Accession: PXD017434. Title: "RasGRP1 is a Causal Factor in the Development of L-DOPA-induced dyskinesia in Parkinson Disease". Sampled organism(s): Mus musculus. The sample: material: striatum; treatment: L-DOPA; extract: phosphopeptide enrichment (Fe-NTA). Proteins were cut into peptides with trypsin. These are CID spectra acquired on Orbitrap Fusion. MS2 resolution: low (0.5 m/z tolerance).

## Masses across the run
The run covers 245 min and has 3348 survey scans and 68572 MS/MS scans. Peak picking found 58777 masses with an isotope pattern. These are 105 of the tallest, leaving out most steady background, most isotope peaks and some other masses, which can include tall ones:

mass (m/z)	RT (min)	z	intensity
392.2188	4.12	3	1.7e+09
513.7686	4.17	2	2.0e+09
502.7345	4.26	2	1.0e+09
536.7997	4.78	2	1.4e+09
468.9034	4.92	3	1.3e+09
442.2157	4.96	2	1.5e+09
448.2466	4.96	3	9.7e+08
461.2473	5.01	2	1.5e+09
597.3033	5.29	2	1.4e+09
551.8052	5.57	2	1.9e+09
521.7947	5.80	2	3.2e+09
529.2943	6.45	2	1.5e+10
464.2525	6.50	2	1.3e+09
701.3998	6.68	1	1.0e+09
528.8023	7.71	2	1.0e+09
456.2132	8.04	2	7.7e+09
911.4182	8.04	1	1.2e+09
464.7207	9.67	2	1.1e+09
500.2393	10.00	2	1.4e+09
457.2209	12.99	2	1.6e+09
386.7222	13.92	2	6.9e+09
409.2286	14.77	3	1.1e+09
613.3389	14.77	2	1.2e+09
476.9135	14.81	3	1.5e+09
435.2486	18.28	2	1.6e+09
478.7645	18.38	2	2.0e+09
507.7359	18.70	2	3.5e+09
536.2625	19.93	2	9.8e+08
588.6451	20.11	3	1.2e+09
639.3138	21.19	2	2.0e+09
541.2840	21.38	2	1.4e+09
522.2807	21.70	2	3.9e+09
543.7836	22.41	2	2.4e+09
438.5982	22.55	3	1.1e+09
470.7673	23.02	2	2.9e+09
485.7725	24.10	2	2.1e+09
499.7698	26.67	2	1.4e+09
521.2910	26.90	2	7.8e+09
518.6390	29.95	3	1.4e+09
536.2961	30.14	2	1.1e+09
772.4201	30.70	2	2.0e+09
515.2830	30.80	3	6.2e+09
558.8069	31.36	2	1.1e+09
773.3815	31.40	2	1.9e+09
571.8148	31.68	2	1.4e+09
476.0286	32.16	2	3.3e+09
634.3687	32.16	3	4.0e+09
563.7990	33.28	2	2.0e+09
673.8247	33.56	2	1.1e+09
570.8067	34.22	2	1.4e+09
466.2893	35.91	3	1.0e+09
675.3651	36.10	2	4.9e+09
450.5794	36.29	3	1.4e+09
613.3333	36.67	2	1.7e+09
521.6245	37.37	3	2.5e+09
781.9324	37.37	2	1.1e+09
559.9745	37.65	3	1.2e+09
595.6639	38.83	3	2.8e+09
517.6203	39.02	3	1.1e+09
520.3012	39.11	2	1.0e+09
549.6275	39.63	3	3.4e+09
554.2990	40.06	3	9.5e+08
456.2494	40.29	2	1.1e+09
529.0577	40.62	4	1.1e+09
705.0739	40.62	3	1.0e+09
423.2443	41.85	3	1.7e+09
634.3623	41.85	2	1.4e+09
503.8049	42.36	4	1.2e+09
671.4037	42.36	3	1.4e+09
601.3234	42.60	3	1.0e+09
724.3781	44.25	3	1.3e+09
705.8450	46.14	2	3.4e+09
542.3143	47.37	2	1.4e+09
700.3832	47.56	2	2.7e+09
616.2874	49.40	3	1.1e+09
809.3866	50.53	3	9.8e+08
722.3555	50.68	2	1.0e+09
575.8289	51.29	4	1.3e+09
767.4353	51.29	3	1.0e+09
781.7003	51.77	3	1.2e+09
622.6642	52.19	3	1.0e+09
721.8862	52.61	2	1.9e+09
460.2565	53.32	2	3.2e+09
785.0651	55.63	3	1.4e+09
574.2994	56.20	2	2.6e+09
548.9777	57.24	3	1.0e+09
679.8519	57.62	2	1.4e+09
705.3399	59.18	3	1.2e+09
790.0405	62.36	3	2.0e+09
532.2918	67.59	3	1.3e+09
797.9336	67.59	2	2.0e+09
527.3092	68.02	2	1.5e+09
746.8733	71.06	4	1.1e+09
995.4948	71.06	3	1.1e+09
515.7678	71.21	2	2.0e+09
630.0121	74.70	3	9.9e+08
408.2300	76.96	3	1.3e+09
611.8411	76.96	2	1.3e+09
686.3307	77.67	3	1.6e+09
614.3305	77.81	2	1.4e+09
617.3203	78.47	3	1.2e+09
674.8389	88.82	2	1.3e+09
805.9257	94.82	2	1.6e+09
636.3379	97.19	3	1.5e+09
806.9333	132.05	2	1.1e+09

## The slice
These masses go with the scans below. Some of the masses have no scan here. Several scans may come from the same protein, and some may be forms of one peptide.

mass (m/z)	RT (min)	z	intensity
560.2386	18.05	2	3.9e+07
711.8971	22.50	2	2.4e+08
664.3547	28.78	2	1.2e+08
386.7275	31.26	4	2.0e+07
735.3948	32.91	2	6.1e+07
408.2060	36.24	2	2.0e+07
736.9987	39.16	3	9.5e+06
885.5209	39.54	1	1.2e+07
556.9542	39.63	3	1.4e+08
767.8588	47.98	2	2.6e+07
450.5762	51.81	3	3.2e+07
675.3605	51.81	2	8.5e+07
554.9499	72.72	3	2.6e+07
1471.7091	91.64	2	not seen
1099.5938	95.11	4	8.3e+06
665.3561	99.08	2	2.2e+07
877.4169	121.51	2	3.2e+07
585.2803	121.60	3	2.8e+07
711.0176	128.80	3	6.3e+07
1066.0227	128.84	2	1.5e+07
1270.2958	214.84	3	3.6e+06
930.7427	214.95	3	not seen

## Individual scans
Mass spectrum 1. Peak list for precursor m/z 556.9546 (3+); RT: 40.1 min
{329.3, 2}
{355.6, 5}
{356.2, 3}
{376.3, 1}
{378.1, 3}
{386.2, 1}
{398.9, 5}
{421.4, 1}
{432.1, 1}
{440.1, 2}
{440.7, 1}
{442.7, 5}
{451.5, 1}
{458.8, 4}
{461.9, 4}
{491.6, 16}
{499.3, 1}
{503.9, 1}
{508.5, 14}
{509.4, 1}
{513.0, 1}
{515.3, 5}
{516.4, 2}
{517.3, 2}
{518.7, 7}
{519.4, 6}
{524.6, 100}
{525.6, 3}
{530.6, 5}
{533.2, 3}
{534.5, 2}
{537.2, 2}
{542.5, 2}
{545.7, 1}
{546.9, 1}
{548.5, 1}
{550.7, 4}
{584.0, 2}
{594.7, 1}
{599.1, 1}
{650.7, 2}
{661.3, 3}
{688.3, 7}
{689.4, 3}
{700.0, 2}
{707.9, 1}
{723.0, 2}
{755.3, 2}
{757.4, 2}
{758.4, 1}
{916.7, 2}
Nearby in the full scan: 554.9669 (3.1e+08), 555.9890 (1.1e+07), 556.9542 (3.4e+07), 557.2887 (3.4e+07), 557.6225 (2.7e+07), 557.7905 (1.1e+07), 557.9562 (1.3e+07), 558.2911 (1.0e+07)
Labelled peaks: no ion series assigned
Proposed peptide: unknown

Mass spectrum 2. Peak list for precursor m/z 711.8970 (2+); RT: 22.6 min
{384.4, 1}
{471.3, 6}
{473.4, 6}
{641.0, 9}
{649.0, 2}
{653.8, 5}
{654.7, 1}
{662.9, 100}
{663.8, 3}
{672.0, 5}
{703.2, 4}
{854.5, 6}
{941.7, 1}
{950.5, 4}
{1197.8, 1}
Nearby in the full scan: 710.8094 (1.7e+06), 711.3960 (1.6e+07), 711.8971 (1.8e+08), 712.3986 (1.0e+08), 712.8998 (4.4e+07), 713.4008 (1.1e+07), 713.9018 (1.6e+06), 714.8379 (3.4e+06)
Labelled peaks: 473.4 [y2], 854.5 [y5], 950.5 [b6], 384.4 [b2-H3PO4], 471.3 [b3-H3PO4], 662.9 [precursor-H3PO4++]
Proposed peptide: [+229.1629]-AT[+79.9663]SPQRPK[+229.1629]
Match confidence: 60%
Close rivals: [+229.1629]-ATS[+79.9663]PQRPK[+229.1629], 30%
The peaks do not settle the modification site.
Source protein: Myelin-associated oligodendrocyte basic protein (Mobp, Q9D2P8)

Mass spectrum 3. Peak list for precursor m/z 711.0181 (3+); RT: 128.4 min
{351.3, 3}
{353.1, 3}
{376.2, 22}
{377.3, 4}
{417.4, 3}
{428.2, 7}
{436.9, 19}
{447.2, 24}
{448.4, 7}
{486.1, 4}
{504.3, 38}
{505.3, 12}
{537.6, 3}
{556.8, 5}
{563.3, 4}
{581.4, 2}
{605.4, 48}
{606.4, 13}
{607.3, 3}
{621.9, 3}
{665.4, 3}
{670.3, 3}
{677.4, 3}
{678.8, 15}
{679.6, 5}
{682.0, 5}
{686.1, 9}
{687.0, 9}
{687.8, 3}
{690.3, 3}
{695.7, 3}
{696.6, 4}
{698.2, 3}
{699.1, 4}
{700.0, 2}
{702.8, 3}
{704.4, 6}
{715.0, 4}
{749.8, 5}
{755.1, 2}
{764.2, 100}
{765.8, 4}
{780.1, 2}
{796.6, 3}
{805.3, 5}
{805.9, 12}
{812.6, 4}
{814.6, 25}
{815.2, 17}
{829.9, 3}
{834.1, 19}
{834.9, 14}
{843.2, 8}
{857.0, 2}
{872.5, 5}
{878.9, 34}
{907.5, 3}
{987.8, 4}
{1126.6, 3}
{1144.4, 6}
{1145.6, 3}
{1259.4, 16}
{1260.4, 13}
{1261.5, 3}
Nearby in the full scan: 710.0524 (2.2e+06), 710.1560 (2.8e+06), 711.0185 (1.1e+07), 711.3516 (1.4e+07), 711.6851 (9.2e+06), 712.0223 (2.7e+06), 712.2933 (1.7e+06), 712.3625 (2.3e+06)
Labelled peaks: 376.2 [y1], 447.2 [y2], 504.3 [y3], 605.4 [y4], 704.4 [y5], 872.5 [y7], 436.9 [y7++], 1144.4 [b8], 1259.4 [b9], 678.8 [b10++], 764.2 [b12++], 814.6 [b13++], 843.2 [b14++], 581.4 [b9-H3PO4++], 665.4 [b11-H3PO4++], 834.1 [b14-H2O++ or y14-NH3++], 377.3 [y1 13C], 448.4 [y2 13C], 505.3 [y3 13C], 606.4 [y4 13C], 1260.4 [b9 13C]
Proposed peptide: [+229.1629]-MSES[+79.9663]LDTADPAVTGAK[+229.1629]
Match confidence: 70%
Close rivals: [+229.1629]-MSESLDT[+79.9663]ADPAVTGAK[+229.1629], 15%; [+229.1629]-MS[+79.9663]ESLDTADPAVTGAK[+229.1629], 15%
The peaks do not settle the modification site.
Source protein: Ras-related protein Rab-3A (Rab3a, P63011)

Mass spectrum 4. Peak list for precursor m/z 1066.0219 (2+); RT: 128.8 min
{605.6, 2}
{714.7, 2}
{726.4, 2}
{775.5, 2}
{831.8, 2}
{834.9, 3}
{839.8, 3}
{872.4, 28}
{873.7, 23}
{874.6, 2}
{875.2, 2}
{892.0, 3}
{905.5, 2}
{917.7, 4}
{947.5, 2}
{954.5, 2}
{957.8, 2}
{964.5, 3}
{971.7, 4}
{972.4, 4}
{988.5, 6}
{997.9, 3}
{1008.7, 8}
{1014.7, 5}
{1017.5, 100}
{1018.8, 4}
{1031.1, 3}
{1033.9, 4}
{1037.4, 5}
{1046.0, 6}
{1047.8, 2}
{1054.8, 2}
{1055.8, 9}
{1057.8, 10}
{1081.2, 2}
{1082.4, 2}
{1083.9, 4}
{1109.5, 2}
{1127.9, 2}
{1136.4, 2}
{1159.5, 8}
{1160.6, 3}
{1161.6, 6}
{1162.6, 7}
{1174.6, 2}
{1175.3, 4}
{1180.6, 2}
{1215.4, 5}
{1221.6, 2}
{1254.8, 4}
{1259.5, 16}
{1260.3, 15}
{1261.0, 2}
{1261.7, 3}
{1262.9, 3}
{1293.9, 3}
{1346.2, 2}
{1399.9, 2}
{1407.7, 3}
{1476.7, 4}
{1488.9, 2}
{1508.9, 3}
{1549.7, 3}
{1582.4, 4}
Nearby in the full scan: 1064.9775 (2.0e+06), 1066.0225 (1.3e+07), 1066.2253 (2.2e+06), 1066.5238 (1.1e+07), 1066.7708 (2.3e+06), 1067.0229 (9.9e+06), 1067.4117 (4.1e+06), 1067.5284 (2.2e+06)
Labelled peaks: 775.5 [y6], 872.4 [y7], 1159.5 [y10], 972.4 [b6], 1259.5 [b9], 1161.6 [b9-H3PO4], 1017.5 [precursor-H3PO4++], 1057.8 [precursor-NH3++], 1160.6 [y10 13C], 1260.3 [b9 13C]
Proposed peptide: [+229.1629]-MSES[+79.9663]LDTADPAVTGAK[+229.1629]
Match confidence: 45%
Close rivals: [+229.1629]-MS[+79.9663]ESLDTADPAVTGAK[+229.1629], 40%
The peaks do not settle the modification site.
Source protein: Ras-related protein Rab-3A (Rab3a, P63011)

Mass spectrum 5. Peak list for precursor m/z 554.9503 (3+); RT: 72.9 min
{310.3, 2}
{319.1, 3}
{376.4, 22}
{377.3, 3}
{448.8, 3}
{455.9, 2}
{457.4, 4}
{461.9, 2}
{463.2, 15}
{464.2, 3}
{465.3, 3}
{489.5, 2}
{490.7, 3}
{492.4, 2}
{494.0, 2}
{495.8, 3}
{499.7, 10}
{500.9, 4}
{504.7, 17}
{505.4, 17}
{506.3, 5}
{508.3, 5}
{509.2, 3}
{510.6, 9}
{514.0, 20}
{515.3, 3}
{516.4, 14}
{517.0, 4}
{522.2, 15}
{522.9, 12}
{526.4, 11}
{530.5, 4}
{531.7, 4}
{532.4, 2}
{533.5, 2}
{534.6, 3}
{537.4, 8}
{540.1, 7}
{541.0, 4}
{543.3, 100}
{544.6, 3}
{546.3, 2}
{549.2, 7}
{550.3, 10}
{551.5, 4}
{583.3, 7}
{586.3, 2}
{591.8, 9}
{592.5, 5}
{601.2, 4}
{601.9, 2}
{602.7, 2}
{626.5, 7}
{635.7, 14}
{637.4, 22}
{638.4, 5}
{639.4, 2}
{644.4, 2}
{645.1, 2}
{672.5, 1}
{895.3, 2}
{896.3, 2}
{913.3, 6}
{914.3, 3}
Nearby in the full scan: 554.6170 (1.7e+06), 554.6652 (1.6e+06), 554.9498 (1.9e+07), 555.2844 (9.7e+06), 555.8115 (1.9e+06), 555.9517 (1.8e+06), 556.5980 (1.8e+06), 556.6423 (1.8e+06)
Labelled peaks: 463.2 [y2], 550.3 [y3], 637.4 [y4], 913.3 [b6], 514.0 [b7++], 895.3 [b6-H2O], 504.7 [b7-H2O++], 508.3 [b8-H3PO4++], 591.8 [b9-H2O++], 635.7 [b10-H2O++ or b10-NH3++], 522.2 [precursor-H3PO4+++], 464.2 [y2 13C], 638.4 [y4 13C], 914.3 [b6 13C]
Proposed peptide: [+229.1629]-TVS[+79.9663]DNSLSSSK[+229.1629]
Match confidence: 35%
Close rivals: [+229.1629]-TVSDNS[+79.9663]LSSSK[+229.1629], 35%; [+229.1629]-T[+79.9663]VSDNSLSSSK[+229.1629], 25%
The peaks do not settle the modification site.
Source protein: Formin-binding protein 1 (Fnbp1, Q80TY0)

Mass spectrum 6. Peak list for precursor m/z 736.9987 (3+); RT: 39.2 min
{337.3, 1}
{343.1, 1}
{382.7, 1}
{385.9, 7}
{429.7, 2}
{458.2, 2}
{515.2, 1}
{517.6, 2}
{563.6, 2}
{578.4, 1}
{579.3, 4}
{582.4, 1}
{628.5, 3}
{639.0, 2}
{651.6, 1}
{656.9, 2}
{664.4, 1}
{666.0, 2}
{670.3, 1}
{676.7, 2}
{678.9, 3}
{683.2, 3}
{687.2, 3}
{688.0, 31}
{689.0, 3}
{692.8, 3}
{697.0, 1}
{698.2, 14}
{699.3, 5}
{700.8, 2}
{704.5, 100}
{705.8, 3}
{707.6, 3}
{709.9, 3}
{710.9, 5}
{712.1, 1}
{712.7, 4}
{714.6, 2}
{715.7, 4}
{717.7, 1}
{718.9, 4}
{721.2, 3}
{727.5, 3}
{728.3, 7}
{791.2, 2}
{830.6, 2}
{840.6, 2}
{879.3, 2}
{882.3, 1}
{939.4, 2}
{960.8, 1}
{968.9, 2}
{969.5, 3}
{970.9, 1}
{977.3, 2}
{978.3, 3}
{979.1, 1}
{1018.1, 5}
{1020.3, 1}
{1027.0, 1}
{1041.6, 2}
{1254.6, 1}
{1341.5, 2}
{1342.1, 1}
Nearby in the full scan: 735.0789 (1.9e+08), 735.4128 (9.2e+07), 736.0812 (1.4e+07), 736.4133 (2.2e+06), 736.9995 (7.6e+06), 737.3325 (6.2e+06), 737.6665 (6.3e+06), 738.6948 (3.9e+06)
Labelled peaks: 628.5 [b7++], 1018.1 [b13++], 705.8 [y12-H3PO4++], 385.9 [b3-H3PO4++], 458.2 [b5-H3PO4++], 579.3 [b7-H3PO4++], 704.5 [precursor-H3PO4+++]
Proposed peptide: [+229.1629]-K[+229.1629]NS[+79.9663]SGNENEEEYDR
Match confidence: 90%
Close rivals: [+229.1629]-K[+229.1629]NSS[+79.9663]GNENEEEYDR, 10%
The peaks do not settle the modification site.
Source protein: Isoform 3 of Leucine-rich repeat and calponin homology domain-containing protein 2 (Lrch2, Q3UMG5-3)

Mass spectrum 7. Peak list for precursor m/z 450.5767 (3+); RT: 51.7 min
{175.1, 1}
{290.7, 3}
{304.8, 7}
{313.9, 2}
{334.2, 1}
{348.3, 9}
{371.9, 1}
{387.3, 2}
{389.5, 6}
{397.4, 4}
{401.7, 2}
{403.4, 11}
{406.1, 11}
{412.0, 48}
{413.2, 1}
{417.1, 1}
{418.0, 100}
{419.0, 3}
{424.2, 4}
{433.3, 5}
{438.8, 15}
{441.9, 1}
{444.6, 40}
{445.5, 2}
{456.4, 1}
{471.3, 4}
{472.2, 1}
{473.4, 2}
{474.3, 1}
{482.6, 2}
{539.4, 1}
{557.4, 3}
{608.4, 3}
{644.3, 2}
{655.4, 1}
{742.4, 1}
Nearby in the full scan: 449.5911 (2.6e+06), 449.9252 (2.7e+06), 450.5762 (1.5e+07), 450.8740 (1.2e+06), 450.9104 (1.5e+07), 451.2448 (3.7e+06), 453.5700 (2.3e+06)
Labelled peaks: 387.3 [y3], 471.3 [b2], 608.4 [b3], 304.8 [b3++], 348.3 [b4++], 438.8 [b5++], 557.4 [y5-H3PO4], 644.3 [y6-H3PO4], 389.5 [b5-H3PO4++], 433.3 [b6-H3PO4++], 473.4 [b6-H2O++], 418.0 [precursor-H3PO4+++], 444.6 [precursor-H2O+++], 472.2 [b2 13C]
Proposed peptide: [+229.1629]-LQHST[+79.9663]SVLR
Match confidence: 90%
Source protein: IQ motif and SEC7 domain-containing protein 1 (Iqsec1, Q8R0S2)

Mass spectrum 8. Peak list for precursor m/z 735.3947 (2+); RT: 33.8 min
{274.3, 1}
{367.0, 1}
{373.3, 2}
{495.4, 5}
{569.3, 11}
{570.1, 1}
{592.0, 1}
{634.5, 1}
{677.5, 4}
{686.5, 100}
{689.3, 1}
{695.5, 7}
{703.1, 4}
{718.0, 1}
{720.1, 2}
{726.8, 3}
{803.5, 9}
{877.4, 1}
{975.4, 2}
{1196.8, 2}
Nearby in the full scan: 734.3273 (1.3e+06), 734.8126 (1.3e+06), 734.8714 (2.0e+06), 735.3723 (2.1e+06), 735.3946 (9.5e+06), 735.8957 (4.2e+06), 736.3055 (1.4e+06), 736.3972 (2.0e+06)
Labelled peaks: 373.3 [y3], 569.3 [y5], 975.4 [y9], 495.4 [b2], 1196.8 [b9], 803.5 [b6-H3PO4], 686.5 [precursor-H3PO4++]
Proposed peptide: [+229.1629]-HQPAAS[+79.9663]PVVVR
Match confidence: 99%
Source protein: Myelin-associated oligodendrocyte basic protein (Mobp, Q9D2P8)

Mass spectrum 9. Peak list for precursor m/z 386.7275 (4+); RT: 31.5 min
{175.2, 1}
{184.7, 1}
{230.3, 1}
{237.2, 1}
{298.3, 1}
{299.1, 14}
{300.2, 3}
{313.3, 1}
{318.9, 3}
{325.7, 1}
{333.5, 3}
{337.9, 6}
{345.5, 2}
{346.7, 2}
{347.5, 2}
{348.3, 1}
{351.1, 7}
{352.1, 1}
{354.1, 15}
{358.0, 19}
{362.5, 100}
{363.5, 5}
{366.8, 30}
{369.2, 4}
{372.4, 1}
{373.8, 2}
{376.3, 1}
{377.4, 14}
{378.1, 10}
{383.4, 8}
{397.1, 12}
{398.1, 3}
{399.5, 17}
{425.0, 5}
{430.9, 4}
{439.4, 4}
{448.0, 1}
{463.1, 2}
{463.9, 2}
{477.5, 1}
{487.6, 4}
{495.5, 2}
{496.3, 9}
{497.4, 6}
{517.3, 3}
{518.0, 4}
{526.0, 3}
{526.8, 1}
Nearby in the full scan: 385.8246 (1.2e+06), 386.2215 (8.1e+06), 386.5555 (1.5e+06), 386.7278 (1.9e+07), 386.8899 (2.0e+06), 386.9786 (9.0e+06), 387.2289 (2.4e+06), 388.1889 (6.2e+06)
Labelled peaks: 399.5 [y5++], 526.0 [y7++], 383.4 [y8+++], 397.1 [b1], 369.2 [a1], 362.5 [precursor-H3PO4++++], 398.1 [b1 13C]
Proposed peptide: [+229.1629]-S[+79.9663]PPRPAK[+229.1629]PR
Match confidence: 50%
Close rivals: something unlisted, 50%
Source protein: Myelin-associated oligodendrocyte basic protein (Mobp, Q9D2P8), if the peptide is right

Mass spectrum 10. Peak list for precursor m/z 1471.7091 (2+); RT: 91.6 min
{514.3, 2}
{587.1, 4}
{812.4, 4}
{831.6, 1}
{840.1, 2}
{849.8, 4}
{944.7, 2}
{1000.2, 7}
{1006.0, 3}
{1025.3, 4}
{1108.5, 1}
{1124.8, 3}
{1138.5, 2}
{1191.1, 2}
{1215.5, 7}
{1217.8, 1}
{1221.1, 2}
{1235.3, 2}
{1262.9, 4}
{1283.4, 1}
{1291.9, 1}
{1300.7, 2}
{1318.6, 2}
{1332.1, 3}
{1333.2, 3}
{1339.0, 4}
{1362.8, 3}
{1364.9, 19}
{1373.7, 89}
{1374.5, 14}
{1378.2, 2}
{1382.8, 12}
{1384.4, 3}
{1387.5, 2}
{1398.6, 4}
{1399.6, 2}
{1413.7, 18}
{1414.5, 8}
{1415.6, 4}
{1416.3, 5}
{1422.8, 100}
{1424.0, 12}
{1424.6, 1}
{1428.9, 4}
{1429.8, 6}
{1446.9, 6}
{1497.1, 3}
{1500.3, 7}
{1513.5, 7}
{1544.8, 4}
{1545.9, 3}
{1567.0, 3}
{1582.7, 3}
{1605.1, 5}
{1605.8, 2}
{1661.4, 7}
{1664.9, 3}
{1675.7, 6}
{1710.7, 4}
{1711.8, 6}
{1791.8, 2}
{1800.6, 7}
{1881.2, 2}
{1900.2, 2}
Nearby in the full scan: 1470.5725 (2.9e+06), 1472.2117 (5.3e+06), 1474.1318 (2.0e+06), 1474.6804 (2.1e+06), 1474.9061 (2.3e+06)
Labelled peaks: 1262.9 [y5], 1429.8 [y6], 1544.8 [y7], 587.1 [b3], 1025.3 [b7], 1283.4 [b9], 1398.6 [b10], 1513.5 [b11], 1332.1 [y6-H3PO4], 1446.9 [y7-H3PO4], 812.4 [b6-H3PO4], 1300.7 [b10-H3PO4], 1582.7 [b12-H3PO4], 1422.8 [precursor-H3PO4++], 1333.2 [y6-H3PO4 13C], 1399.6 [b10 13C], 1545.9 [y7 13C]
Proposed peptide: [+229.1629]-IEDVGS[+79.9663]DEEDDS[+79.9663]GK[+229.1629]DK[+229.1629]K[+229.1629]
Match confidence: 99%
Source protein: Heat shock protein HSP 90-beta (Hsp90ab1, P11499)

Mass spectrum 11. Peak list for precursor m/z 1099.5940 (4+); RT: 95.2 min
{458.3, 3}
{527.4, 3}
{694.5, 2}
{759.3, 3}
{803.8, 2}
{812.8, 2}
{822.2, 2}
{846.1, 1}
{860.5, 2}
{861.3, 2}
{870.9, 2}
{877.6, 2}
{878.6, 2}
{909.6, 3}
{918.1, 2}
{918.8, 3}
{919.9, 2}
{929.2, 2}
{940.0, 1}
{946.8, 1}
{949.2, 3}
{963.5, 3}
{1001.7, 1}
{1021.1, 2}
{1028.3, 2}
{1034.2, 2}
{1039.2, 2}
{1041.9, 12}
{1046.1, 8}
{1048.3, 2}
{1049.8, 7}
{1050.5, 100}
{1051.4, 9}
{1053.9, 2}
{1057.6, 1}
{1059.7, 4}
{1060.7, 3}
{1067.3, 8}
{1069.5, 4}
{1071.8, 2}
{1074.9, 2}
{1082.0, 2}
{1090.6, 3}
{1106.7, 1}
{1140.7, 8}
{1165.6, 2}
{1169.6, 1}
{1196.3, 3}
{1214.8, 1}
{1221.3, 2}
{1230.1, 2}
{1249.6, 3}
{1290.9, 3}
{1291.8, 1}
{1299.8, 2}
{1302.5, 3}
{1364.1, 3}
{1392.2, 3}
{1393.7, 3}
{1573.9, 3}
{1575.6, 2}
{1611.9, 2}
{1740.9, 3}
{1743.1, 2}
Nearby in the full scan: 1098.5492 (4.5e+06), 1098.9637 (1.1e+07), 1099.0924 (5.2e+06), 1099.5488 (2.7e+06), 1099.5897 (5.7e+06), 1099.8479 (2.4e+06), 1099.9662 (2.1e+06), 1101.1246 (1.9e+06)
Labelled peaks: no ion series assigned
Proposed peptide: none found

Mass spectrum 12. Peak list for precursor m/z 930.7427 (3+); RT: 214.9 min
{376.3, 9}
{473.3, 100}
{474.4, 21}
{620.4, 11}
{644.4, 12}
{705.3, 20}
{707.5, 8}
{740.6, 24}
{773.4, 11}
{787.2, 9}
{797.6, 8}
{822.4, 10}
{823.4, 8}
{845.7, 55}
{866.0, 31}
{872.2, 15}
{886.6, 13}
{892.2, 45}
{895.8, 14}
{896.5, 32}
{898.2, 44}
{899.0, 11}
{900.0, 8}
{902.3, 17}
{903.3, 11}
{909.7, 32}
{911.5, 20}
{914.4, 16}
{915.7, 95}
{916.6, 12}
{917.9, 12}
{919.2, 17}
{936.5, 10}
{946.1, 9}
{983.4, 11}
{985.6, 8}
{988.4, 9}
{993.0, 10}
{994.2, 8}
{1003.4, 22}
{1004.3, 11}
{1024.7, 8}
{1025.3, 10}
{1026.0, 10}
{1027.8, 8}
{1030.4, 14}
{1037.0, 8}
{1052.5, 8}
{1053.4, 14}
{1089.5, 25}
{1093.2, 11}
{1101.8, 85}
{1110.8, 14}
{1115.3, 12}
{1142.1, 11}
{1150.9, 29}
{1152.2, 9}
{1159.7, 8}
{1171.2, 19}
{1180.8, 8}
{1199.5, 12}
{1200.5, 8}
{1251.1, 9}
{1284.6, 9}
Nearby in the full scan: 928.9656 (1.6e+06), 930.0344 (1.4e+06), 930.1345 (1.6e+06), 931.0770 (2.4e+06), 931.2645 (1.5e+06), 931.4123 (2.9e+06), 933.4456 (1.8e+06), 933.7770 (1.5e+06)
Labelled peaks: 376.3 [y1], 473.3 [y2], 620.4 [y3], 707.5 [y4], 822.4 [y5], 705.3 [y11++], 740.6 [y12++], 845.7 [y14++], 895.8 [y15++], 1025.3 [y17++], 911.5 [y16-H3PO4++], 644.4 [b6-H3PO4], 773.4 [b7-H3PO4], 983.4 [b8-NH3], 1003.4 [b9-H3PO4], 1284.6 [b12-H3PO4], 1037.0 [b20-H3PO4++], 1110.8 [b21-H3PO4++], 898.2 [precursor-H3PO4+++], 474.4 [y2 13C], 1004.3 [b9-H3PO4 13C]
Proposed peptide: [+42.0106]-S[+79.9663]LQYGAEETPLAGS[+79.9663]YGAADSFPK[+229.1629]
Match confidence: 75%
Close rivals: [+42.0106]-S[+79.9663]LQYGAEETPLAGSY[+79.9663]GAADSFPK[+229.1629], 15%
The peaks do not settle the modification site.
Source protein: Ras-related GTP-binding protein C (Rragc, Q99K70)

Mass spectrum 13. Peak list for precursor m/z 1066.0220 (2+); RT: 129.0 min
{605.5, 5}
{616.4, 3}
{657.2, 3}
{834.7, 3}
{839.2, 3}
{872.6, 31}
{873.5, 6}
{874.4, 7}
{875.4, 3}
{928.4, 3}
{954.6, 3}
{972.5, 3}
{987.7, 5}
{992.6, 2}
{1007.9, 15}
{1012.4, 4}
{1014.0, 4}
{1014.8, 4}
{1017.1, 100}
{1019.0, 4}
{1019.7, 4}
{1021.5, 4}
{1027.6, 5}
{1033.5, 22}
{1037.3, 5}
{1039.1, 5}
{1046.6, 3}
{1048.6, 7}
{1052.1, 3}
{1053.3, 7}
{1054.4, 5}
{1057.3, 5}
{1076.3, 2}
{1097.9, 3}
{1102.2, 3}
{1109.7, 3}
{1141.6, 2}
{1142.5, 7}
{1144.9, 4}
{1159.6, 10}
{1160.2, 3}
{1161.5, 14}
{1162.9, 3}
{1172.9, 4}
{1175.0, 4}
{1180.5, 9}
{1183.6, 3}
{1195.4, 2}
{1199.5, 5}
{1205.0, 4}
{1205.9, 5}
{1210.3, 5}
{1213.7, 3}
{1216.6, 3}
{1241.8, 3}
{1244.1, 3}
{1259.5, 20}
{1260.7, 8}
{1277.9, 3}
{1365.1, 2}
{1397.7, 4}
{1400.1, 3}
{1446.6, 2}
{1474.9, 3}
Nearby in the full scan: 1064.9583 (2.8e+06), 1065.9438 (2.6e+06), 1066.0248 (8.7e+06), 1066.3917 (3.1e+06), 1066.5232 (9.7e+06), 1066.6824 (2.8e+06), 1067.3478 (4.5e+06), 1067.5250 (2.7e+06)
Labelled peaks: 605.5 [y4], 872.6 [y7], 987.7 [y8], 1159.6 [y10], 1474.9 [y13], 657.2 [b3], 972.5 [b6], 1259.5 [b9], 874.4 [b6-H3PO4], 1046.6 [b8-H3PO4], 1161.5 [b9-H3PO4], 1017.1 [precursor-H3PO4++], 873.5 [y7 13C], 875.4 [b6-H3PO4 13C]
Proposed peptide: [+229.1629]-MS[+79.9663]ESLDTADPAVTGAK[+229.1629]
Match confidence: 75%
Close rivals: [+229.1629]-MSES[+79.9663]LDTADPAVTGAK[+229.1629], 15%
The peaks do not settle the modification site.
Source protein: Ras-related protein Rab-3A (Rab3a, P63011)

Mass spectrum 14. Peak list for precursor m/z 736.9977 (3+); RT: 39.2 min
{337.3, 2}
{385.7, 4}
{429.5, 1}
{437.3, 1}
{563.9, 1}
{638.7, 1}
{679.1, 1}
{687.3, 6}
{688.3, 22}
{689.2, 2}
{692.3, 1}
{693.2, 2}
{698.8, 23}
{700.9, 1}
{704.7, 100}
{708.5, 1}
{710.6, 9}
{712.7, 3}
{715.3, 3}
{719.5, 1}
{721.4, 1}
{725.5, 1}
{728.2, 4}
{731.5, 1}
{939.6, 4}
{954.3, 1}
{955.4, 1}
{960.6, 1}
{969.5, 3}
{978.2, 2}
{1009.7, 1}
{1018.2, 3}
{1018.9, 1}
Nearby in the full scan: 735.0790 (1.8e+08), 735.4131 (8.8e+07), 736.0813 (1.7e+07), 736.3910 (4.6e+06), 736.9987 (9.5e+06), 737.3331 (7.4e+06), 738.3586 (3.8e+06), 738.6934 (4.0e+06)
Labelled peaks: 1018.2 [b13++], 385.7 [b3-H3PO4++], 704.7 [precursor-H3PO4+++]
Proposed peptide: [+229.1629]-K[+229.1629]NS[+79.9663]SGNENEEEYDR
Match confidence: 75%
Close rivals: [+229.1629]-K[+229.1629]NSS[+79.9663]GNENEEEYDR, 25%
The peaks do not settle the modification site.
Source protein: Isoform 3 of Leucine-rich repeat and calponin homology domain-containing protein 2 (Lrch2, Q3UMG5-3)

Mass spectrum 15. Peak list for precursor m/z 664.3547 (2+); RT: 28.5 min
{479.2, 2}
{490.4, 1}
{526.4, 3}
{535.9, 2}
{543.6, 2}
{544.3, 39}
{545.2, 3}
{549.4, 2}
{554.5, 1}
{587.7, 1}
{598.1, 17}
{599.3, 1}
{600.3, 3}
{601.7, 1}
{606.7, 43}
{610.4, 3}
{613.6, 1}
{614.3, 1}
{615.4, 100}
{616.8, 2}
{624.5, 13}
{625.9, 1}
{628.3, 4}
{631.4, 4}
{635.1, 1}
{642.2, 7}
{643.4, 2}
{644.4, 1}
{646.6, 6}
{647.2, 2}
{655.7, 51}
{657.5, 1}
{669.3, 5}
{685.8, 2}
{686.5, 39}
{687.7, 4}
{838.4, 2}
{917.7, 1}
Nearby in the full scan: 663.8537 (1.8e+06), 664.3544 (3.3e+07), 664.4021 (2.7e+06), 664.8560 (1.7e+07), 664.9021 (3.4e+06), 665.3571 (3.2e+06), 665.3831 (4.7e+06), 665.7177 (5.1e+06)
Labelled peaks: 686.5 [y4], 642.2 [b4], 598.1 [b7++], 669.3 [y4-NH3], 544.3 [b4-H3PO4], 624.5 [b4-H2O], 615.4 [precursor-H3PO4++], 655.7 [precursor-H2O++], 545.2 [b4-H3PO4 13C]
Proposed peptide: [+229.1629]-GSST[+79.9663]PVK[+229.1629]N
Match confidence: 30%
Close rivals: [+229.1629]-GS[+79.9663]STPVK[+229.1629]N, 30%; [+229.1629]-GSS[+79.9663]TPVK[+229.1629]N, 25%
The peaks do not settle the modification site.
Source protein: Dynactin subunit 6 (Dctn6, Q9WUB4)

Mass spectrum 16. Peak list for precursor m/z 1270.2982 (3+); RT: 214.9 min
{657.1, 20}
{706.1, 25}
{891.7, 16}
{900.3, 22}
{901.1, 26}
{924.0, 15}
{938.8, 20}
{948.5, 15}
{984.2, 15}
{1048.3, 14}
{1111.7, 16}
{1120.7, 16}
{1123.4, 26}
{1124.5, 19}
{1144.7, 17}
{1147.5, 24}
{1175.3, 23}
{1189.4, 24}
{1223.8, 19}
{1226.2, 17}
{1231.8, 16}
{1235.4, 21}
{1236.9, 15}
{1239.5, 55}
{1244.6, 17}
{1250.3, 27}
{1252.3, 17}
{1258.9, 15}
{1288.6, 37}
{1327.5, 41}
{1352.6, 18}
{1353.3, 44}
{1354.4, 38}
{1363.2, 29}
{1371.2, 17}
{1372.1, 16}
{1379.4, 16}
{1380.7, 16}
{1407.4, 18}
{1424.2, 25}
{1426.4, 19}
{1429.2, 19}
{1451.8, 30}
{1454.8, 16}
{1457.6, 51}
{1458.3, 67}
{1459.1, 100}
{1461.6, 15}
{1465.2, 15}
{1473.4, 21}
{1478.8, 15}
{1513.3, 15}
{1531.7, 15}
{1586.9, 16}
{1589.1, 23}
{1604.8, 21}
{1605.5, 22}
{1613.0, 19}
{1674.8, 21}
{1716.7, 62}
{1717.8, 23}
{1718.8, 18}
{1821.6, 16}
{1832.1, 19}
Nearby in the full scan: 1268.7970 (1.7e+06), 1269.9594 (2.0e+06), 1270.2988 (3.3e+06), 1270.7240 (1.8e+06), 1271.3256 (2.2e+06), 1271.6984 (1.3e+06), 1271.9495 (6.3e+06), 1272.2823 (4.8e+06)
Labelled peaks: no ion series assigned
Proposed peptide: unassigned

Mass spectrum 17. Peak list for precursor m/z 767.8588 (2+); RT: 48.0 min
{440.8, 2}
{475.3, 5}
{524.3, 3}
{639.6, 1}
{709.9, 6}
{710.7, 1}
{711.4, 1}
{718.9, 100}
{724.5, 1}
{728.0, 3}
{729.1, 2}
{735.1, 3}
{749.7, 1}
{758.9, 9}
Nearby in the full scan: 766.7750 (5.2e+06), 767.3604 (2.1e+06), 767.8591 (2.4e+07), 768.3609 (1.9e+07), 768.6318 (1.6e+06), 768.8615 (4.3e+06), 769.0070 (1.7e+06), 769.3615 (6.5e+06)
Labelled peaks: 724.5 [y4], 440.8 [y5++], 524.3 [y6++], 475.3 [y6-H3PO4++], 718.9 [precursor-H3PO4++], 758.9 [precursor-H2O++]
Proposed peptide: [+42.0106]-ASATDS[+79.9663]RYGQK[+229.1629]
Match confidence: 80%
Close rivals: [+42.0106]-AS[+79.9663]ATDSRYGQK[+229.1629], 5%; something unlisted, 15%
The peaks do not settle the modification site.
Source protein: Ras-related protein Rab-3A (Rab3a, P63011)

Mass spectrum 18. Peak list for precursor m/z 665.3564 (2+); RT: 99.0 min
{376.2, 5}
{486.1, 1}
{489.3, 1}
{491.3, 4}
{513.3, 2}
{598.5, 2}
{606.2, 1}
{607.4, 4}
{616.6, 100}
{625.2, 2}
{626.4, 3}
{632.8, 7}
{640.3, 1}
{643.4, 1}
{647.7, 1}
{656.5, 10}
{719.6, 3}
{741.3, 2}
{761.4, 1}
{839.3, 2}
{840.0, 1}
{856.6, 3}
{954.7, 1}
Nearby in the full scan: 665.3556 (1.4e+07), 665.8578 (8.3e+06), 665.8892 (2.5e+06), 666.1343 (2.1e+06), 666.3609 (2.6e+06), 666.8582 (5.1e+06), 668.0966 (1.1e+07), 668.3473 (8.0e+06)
Labelled peaks: 376.2 [y1], 491.3 [y2], 719.6 [y4], 513.3 [b3-H3PO4], 626.4 [b4-H3PO4], 856.6 [b6-H3PO4], 616.6 [precursor-H3PO4++], 656.5 [precursor-H2O++]
Proposed peptide: [+229.1629]-TLS[+79.9663]LDDK[+229.1629]
Match confidence: 55%
Close rivals: [+229.1629]-T[+79.9663]LSLDDK[+229.1629], 40%
The peaks do not settle the modification site.
Source protein: Phosphatidylinositol polyphosphate 5-phosphatase type IV (Inpp5e, Q9JII1)

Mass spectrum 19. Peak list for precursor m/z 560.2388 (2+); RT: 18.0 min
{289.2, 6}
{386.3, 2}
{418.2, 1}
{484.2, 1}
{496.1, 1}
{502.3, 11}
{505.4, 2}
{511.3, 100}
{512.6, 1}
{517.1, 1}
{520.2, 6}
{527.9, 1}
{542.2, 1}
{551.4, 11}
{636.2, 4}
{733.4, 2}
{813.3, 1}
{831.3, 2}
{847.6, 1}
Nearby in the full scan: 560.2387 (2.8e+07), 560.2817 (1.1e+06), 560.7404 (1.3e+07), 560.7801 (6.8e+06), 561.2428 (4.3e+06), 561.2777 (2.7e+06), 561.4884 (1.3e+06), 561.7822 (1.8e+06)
Labelled peaks: 418.2 [y3], 636.2 [y5], 484.2 [b2], 831.3 [b5], 386.3 [b2-H3PO4], 733.4 [b5-H3PO4], 813.3 [b5-H2O], 511.3 [precursor-H3PO4++], 551.4 [precursor-H2O++]
Proposed peptide: [+229.1629]-SS[+79.9663]MSENR
Match confidence: 60%
Close rivals: [+229.1629]-S[+79.9663]SMSENR, 40%
The peaks do not settle the modification site.
Source protein: IQ motif and SEC7 domain-containing protein 1 (Iqsec1, Q8R0S2)

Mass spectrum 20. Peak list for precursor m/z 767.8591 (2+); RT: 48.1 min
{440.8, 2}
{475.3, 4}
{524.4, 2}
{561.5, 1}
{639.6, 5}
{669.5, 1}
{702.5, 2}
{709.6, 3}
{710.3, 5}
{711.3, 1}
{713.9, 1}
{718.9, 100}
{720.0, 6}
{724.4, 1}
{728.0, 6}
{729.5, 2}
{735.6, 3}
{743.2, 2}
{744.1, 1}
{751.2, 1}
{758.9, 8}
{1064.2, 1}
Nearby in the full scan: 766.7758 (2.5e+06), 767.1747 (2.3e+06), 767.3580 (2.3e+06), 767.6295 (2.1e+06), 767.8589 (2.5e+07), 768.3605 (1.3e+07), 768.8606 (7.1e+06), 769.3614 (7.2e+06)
Labelled peaks: 724.4 [y4], 440.8 [y5++], 524.4 [y6++], 475.3 [y6-H3PO4++], 718.9 [precursor-H3PO4++], 758.9 [precursor-H2O++]
Proposed peptide: [+42.0106]-ASATDS[+79.9663]RYGQK[+229.1629]
Match confidence: 85%
Close rivals: [+42.0106]-AS[+79.9663]ATDSRYGQK[+229.1629], 5%
The peaks do not settle the modification site.
Source protein: Ras-related protein Rab-3A (Rab3a, P63011)

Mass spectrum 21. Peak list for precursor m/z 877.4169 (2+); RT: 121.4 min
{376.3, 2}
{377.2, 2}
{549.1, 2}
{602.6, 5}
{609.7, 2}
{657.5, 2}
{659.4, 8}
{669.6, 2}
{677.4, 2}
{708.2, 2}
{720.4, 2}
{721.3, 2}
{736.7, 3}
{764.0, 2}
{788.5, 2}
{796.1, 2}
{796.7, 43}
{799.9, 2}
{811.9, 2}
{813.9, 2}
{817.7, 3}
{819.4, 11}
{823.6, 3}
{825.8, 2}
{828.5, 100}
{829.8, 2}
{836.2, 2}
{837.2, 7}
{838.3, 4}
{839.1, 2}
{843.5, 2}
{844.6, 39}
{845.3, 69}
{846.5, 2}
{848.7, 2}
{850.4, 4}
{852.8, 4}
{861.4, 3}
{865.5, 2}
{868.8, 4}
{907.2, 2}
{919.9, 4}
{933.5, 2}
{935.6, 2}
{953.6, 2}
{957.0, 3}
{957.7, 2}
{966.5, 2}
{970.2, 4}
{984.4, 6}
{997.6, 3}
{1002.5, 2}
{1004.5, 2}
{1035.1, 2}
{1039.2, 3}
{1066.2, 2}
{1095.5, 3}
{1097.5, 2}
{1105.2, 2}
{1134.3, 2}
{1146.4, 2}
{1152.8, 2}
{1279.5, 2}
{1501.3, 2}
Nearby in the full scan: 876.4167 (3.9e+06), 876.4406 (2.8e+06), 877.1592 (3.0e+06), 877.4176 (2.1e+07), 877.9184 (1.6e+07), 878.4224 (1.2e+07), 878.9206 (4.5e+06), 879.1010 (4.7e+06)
Labelled peaks: 376.3 [y1], 602.6 [y3], 659.4 [y4], 788.5 [y5], 935.6 [y6], 819.4 [b4], 966.5 [b5], 1095.5 [b6], 721.3 [b4-H3PO4], 997.6 [b6-H3PO4], 828.5 [precursor-H3PO4++]
Proposed peptide: [+229.1629]-M[+15.9949]QFS[+79.9663]FEGPEK[+229.1629]
Match confidence: 99%
Source protein: IQ motif and SEC7 domain-containing protein 1 (Iqsec1, Q8R0S2)

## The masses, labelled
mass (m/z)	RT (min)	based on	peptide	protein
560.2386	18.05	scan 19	[+229.1629]-SS[+79.9663]MSENR (site uncertain)	Iqsec1
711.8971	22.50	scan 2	[+229.1629]-AT[+79.9663]SPQRPK[+229.1629] (site uncertain)	Mobp
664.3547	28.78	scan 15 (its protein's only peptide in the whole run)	[+229.1629]-GSST[+79.9663]PVK[+229.1629]N (site uncertain)	Dctn6 (rests on one peptide)
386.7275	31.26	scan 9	[+229.1629]-S[+79.9663]PPRPAK[+229.1629]PR (uncertain)	Mobp, if the peptide is right
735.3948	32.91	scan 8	[+229.1629]-HQPAAS[+79.9663]PVVVR	Mobp
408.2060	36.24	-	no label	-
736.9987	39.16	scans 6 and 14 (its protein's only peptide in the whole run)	[+229.1629]-K[+229.1629]NS[+79.9663]SGNENEEEYDR (site uncertain)	Lrch2 (rests on one peptide)
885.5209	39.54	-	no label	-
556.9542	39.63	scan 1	no label	-
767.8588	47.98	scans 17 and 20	[+42.0106]-ASATDS[+79.9663]RYGQK[+229.1629] (site uncertain)	Rab3a
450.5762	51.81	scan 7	[+229.1629]-LQHST[+79.9663]SVLR	Iqsec1
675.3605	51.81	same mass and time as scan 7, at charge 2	[+229.1629]-LQHST[+79.9663]SVLR	Iqsec1
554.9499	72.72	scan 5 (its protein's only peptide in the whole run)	[+229.1629]-TVS[+79.9663]DNSLSSSK[+229.1629] (site uncertain)	Fnbp1 (rests on one peptide)
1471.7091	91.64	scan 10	[+229.1629]-IEDVGS[+79.9663]DEEDDS[+79.9663]GK[+229.1629]DK[+229.1629]K[+229.1629]	Hsp90ab1
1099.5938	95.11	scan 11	no label	-
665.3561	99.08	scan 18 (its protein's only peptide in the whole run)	[+229.1629]-TLS[+79.9663]LDDK[+229.1629] (site uncertain)	Inpp5e (rests on one peptide)
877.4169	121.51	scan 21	[+229.1629]-M[+15.9949]QFS[+79.9663]FEGPEK[+229.1629]	Iqsec1
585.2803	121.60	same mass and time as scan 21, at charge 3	[+229.1629]-M[+15.9949]QFS[+79.9663]FEGPEK[+229.1629]	Iqsec1
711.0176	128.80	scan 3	[+229.1629]-MSES[+79.9663]LDTADPAVTGAK[+229.1629] (site uncertain)	Rab3a
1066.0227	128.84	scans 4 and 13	[+229.1629]-MS[+79.9663]ESLDTADPAVTGAK[+229.1629] (site uncertain)	Rab3a
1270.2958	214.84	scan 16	no label	-
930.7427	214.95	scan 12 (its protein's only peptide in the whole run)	[+42.0106]-S[+79.9663]LQYGAEETPLAGS[+79.9663]YGAADSFPK[+229.1629] (site uncertain)	Rragc (rests on one peptide)

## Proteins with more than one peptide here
- Scans 2 and 8: 2 peptides of Myelin-associated oligodendrocyte basic protein (Mobp, Q9D2P8). These scans cover residues 72-90 of its 170 residues. Scan 9 may belong here too.
- Scans 3, 4, 13, 17 and 20: 2 peptides of Ras-related protein Rab-3A (Rab3a, P63011). These scans cover residues 2-12 and 187-202 of its 220 residues.
- Scans 7, 19 and 21: 3 peptides of IQ motif and SEC7 domain-containing protein 1 (Iqsec1, Q8R0S2). These scans cover residues 83-91, 158-164 and 176-185 of its 961 residues.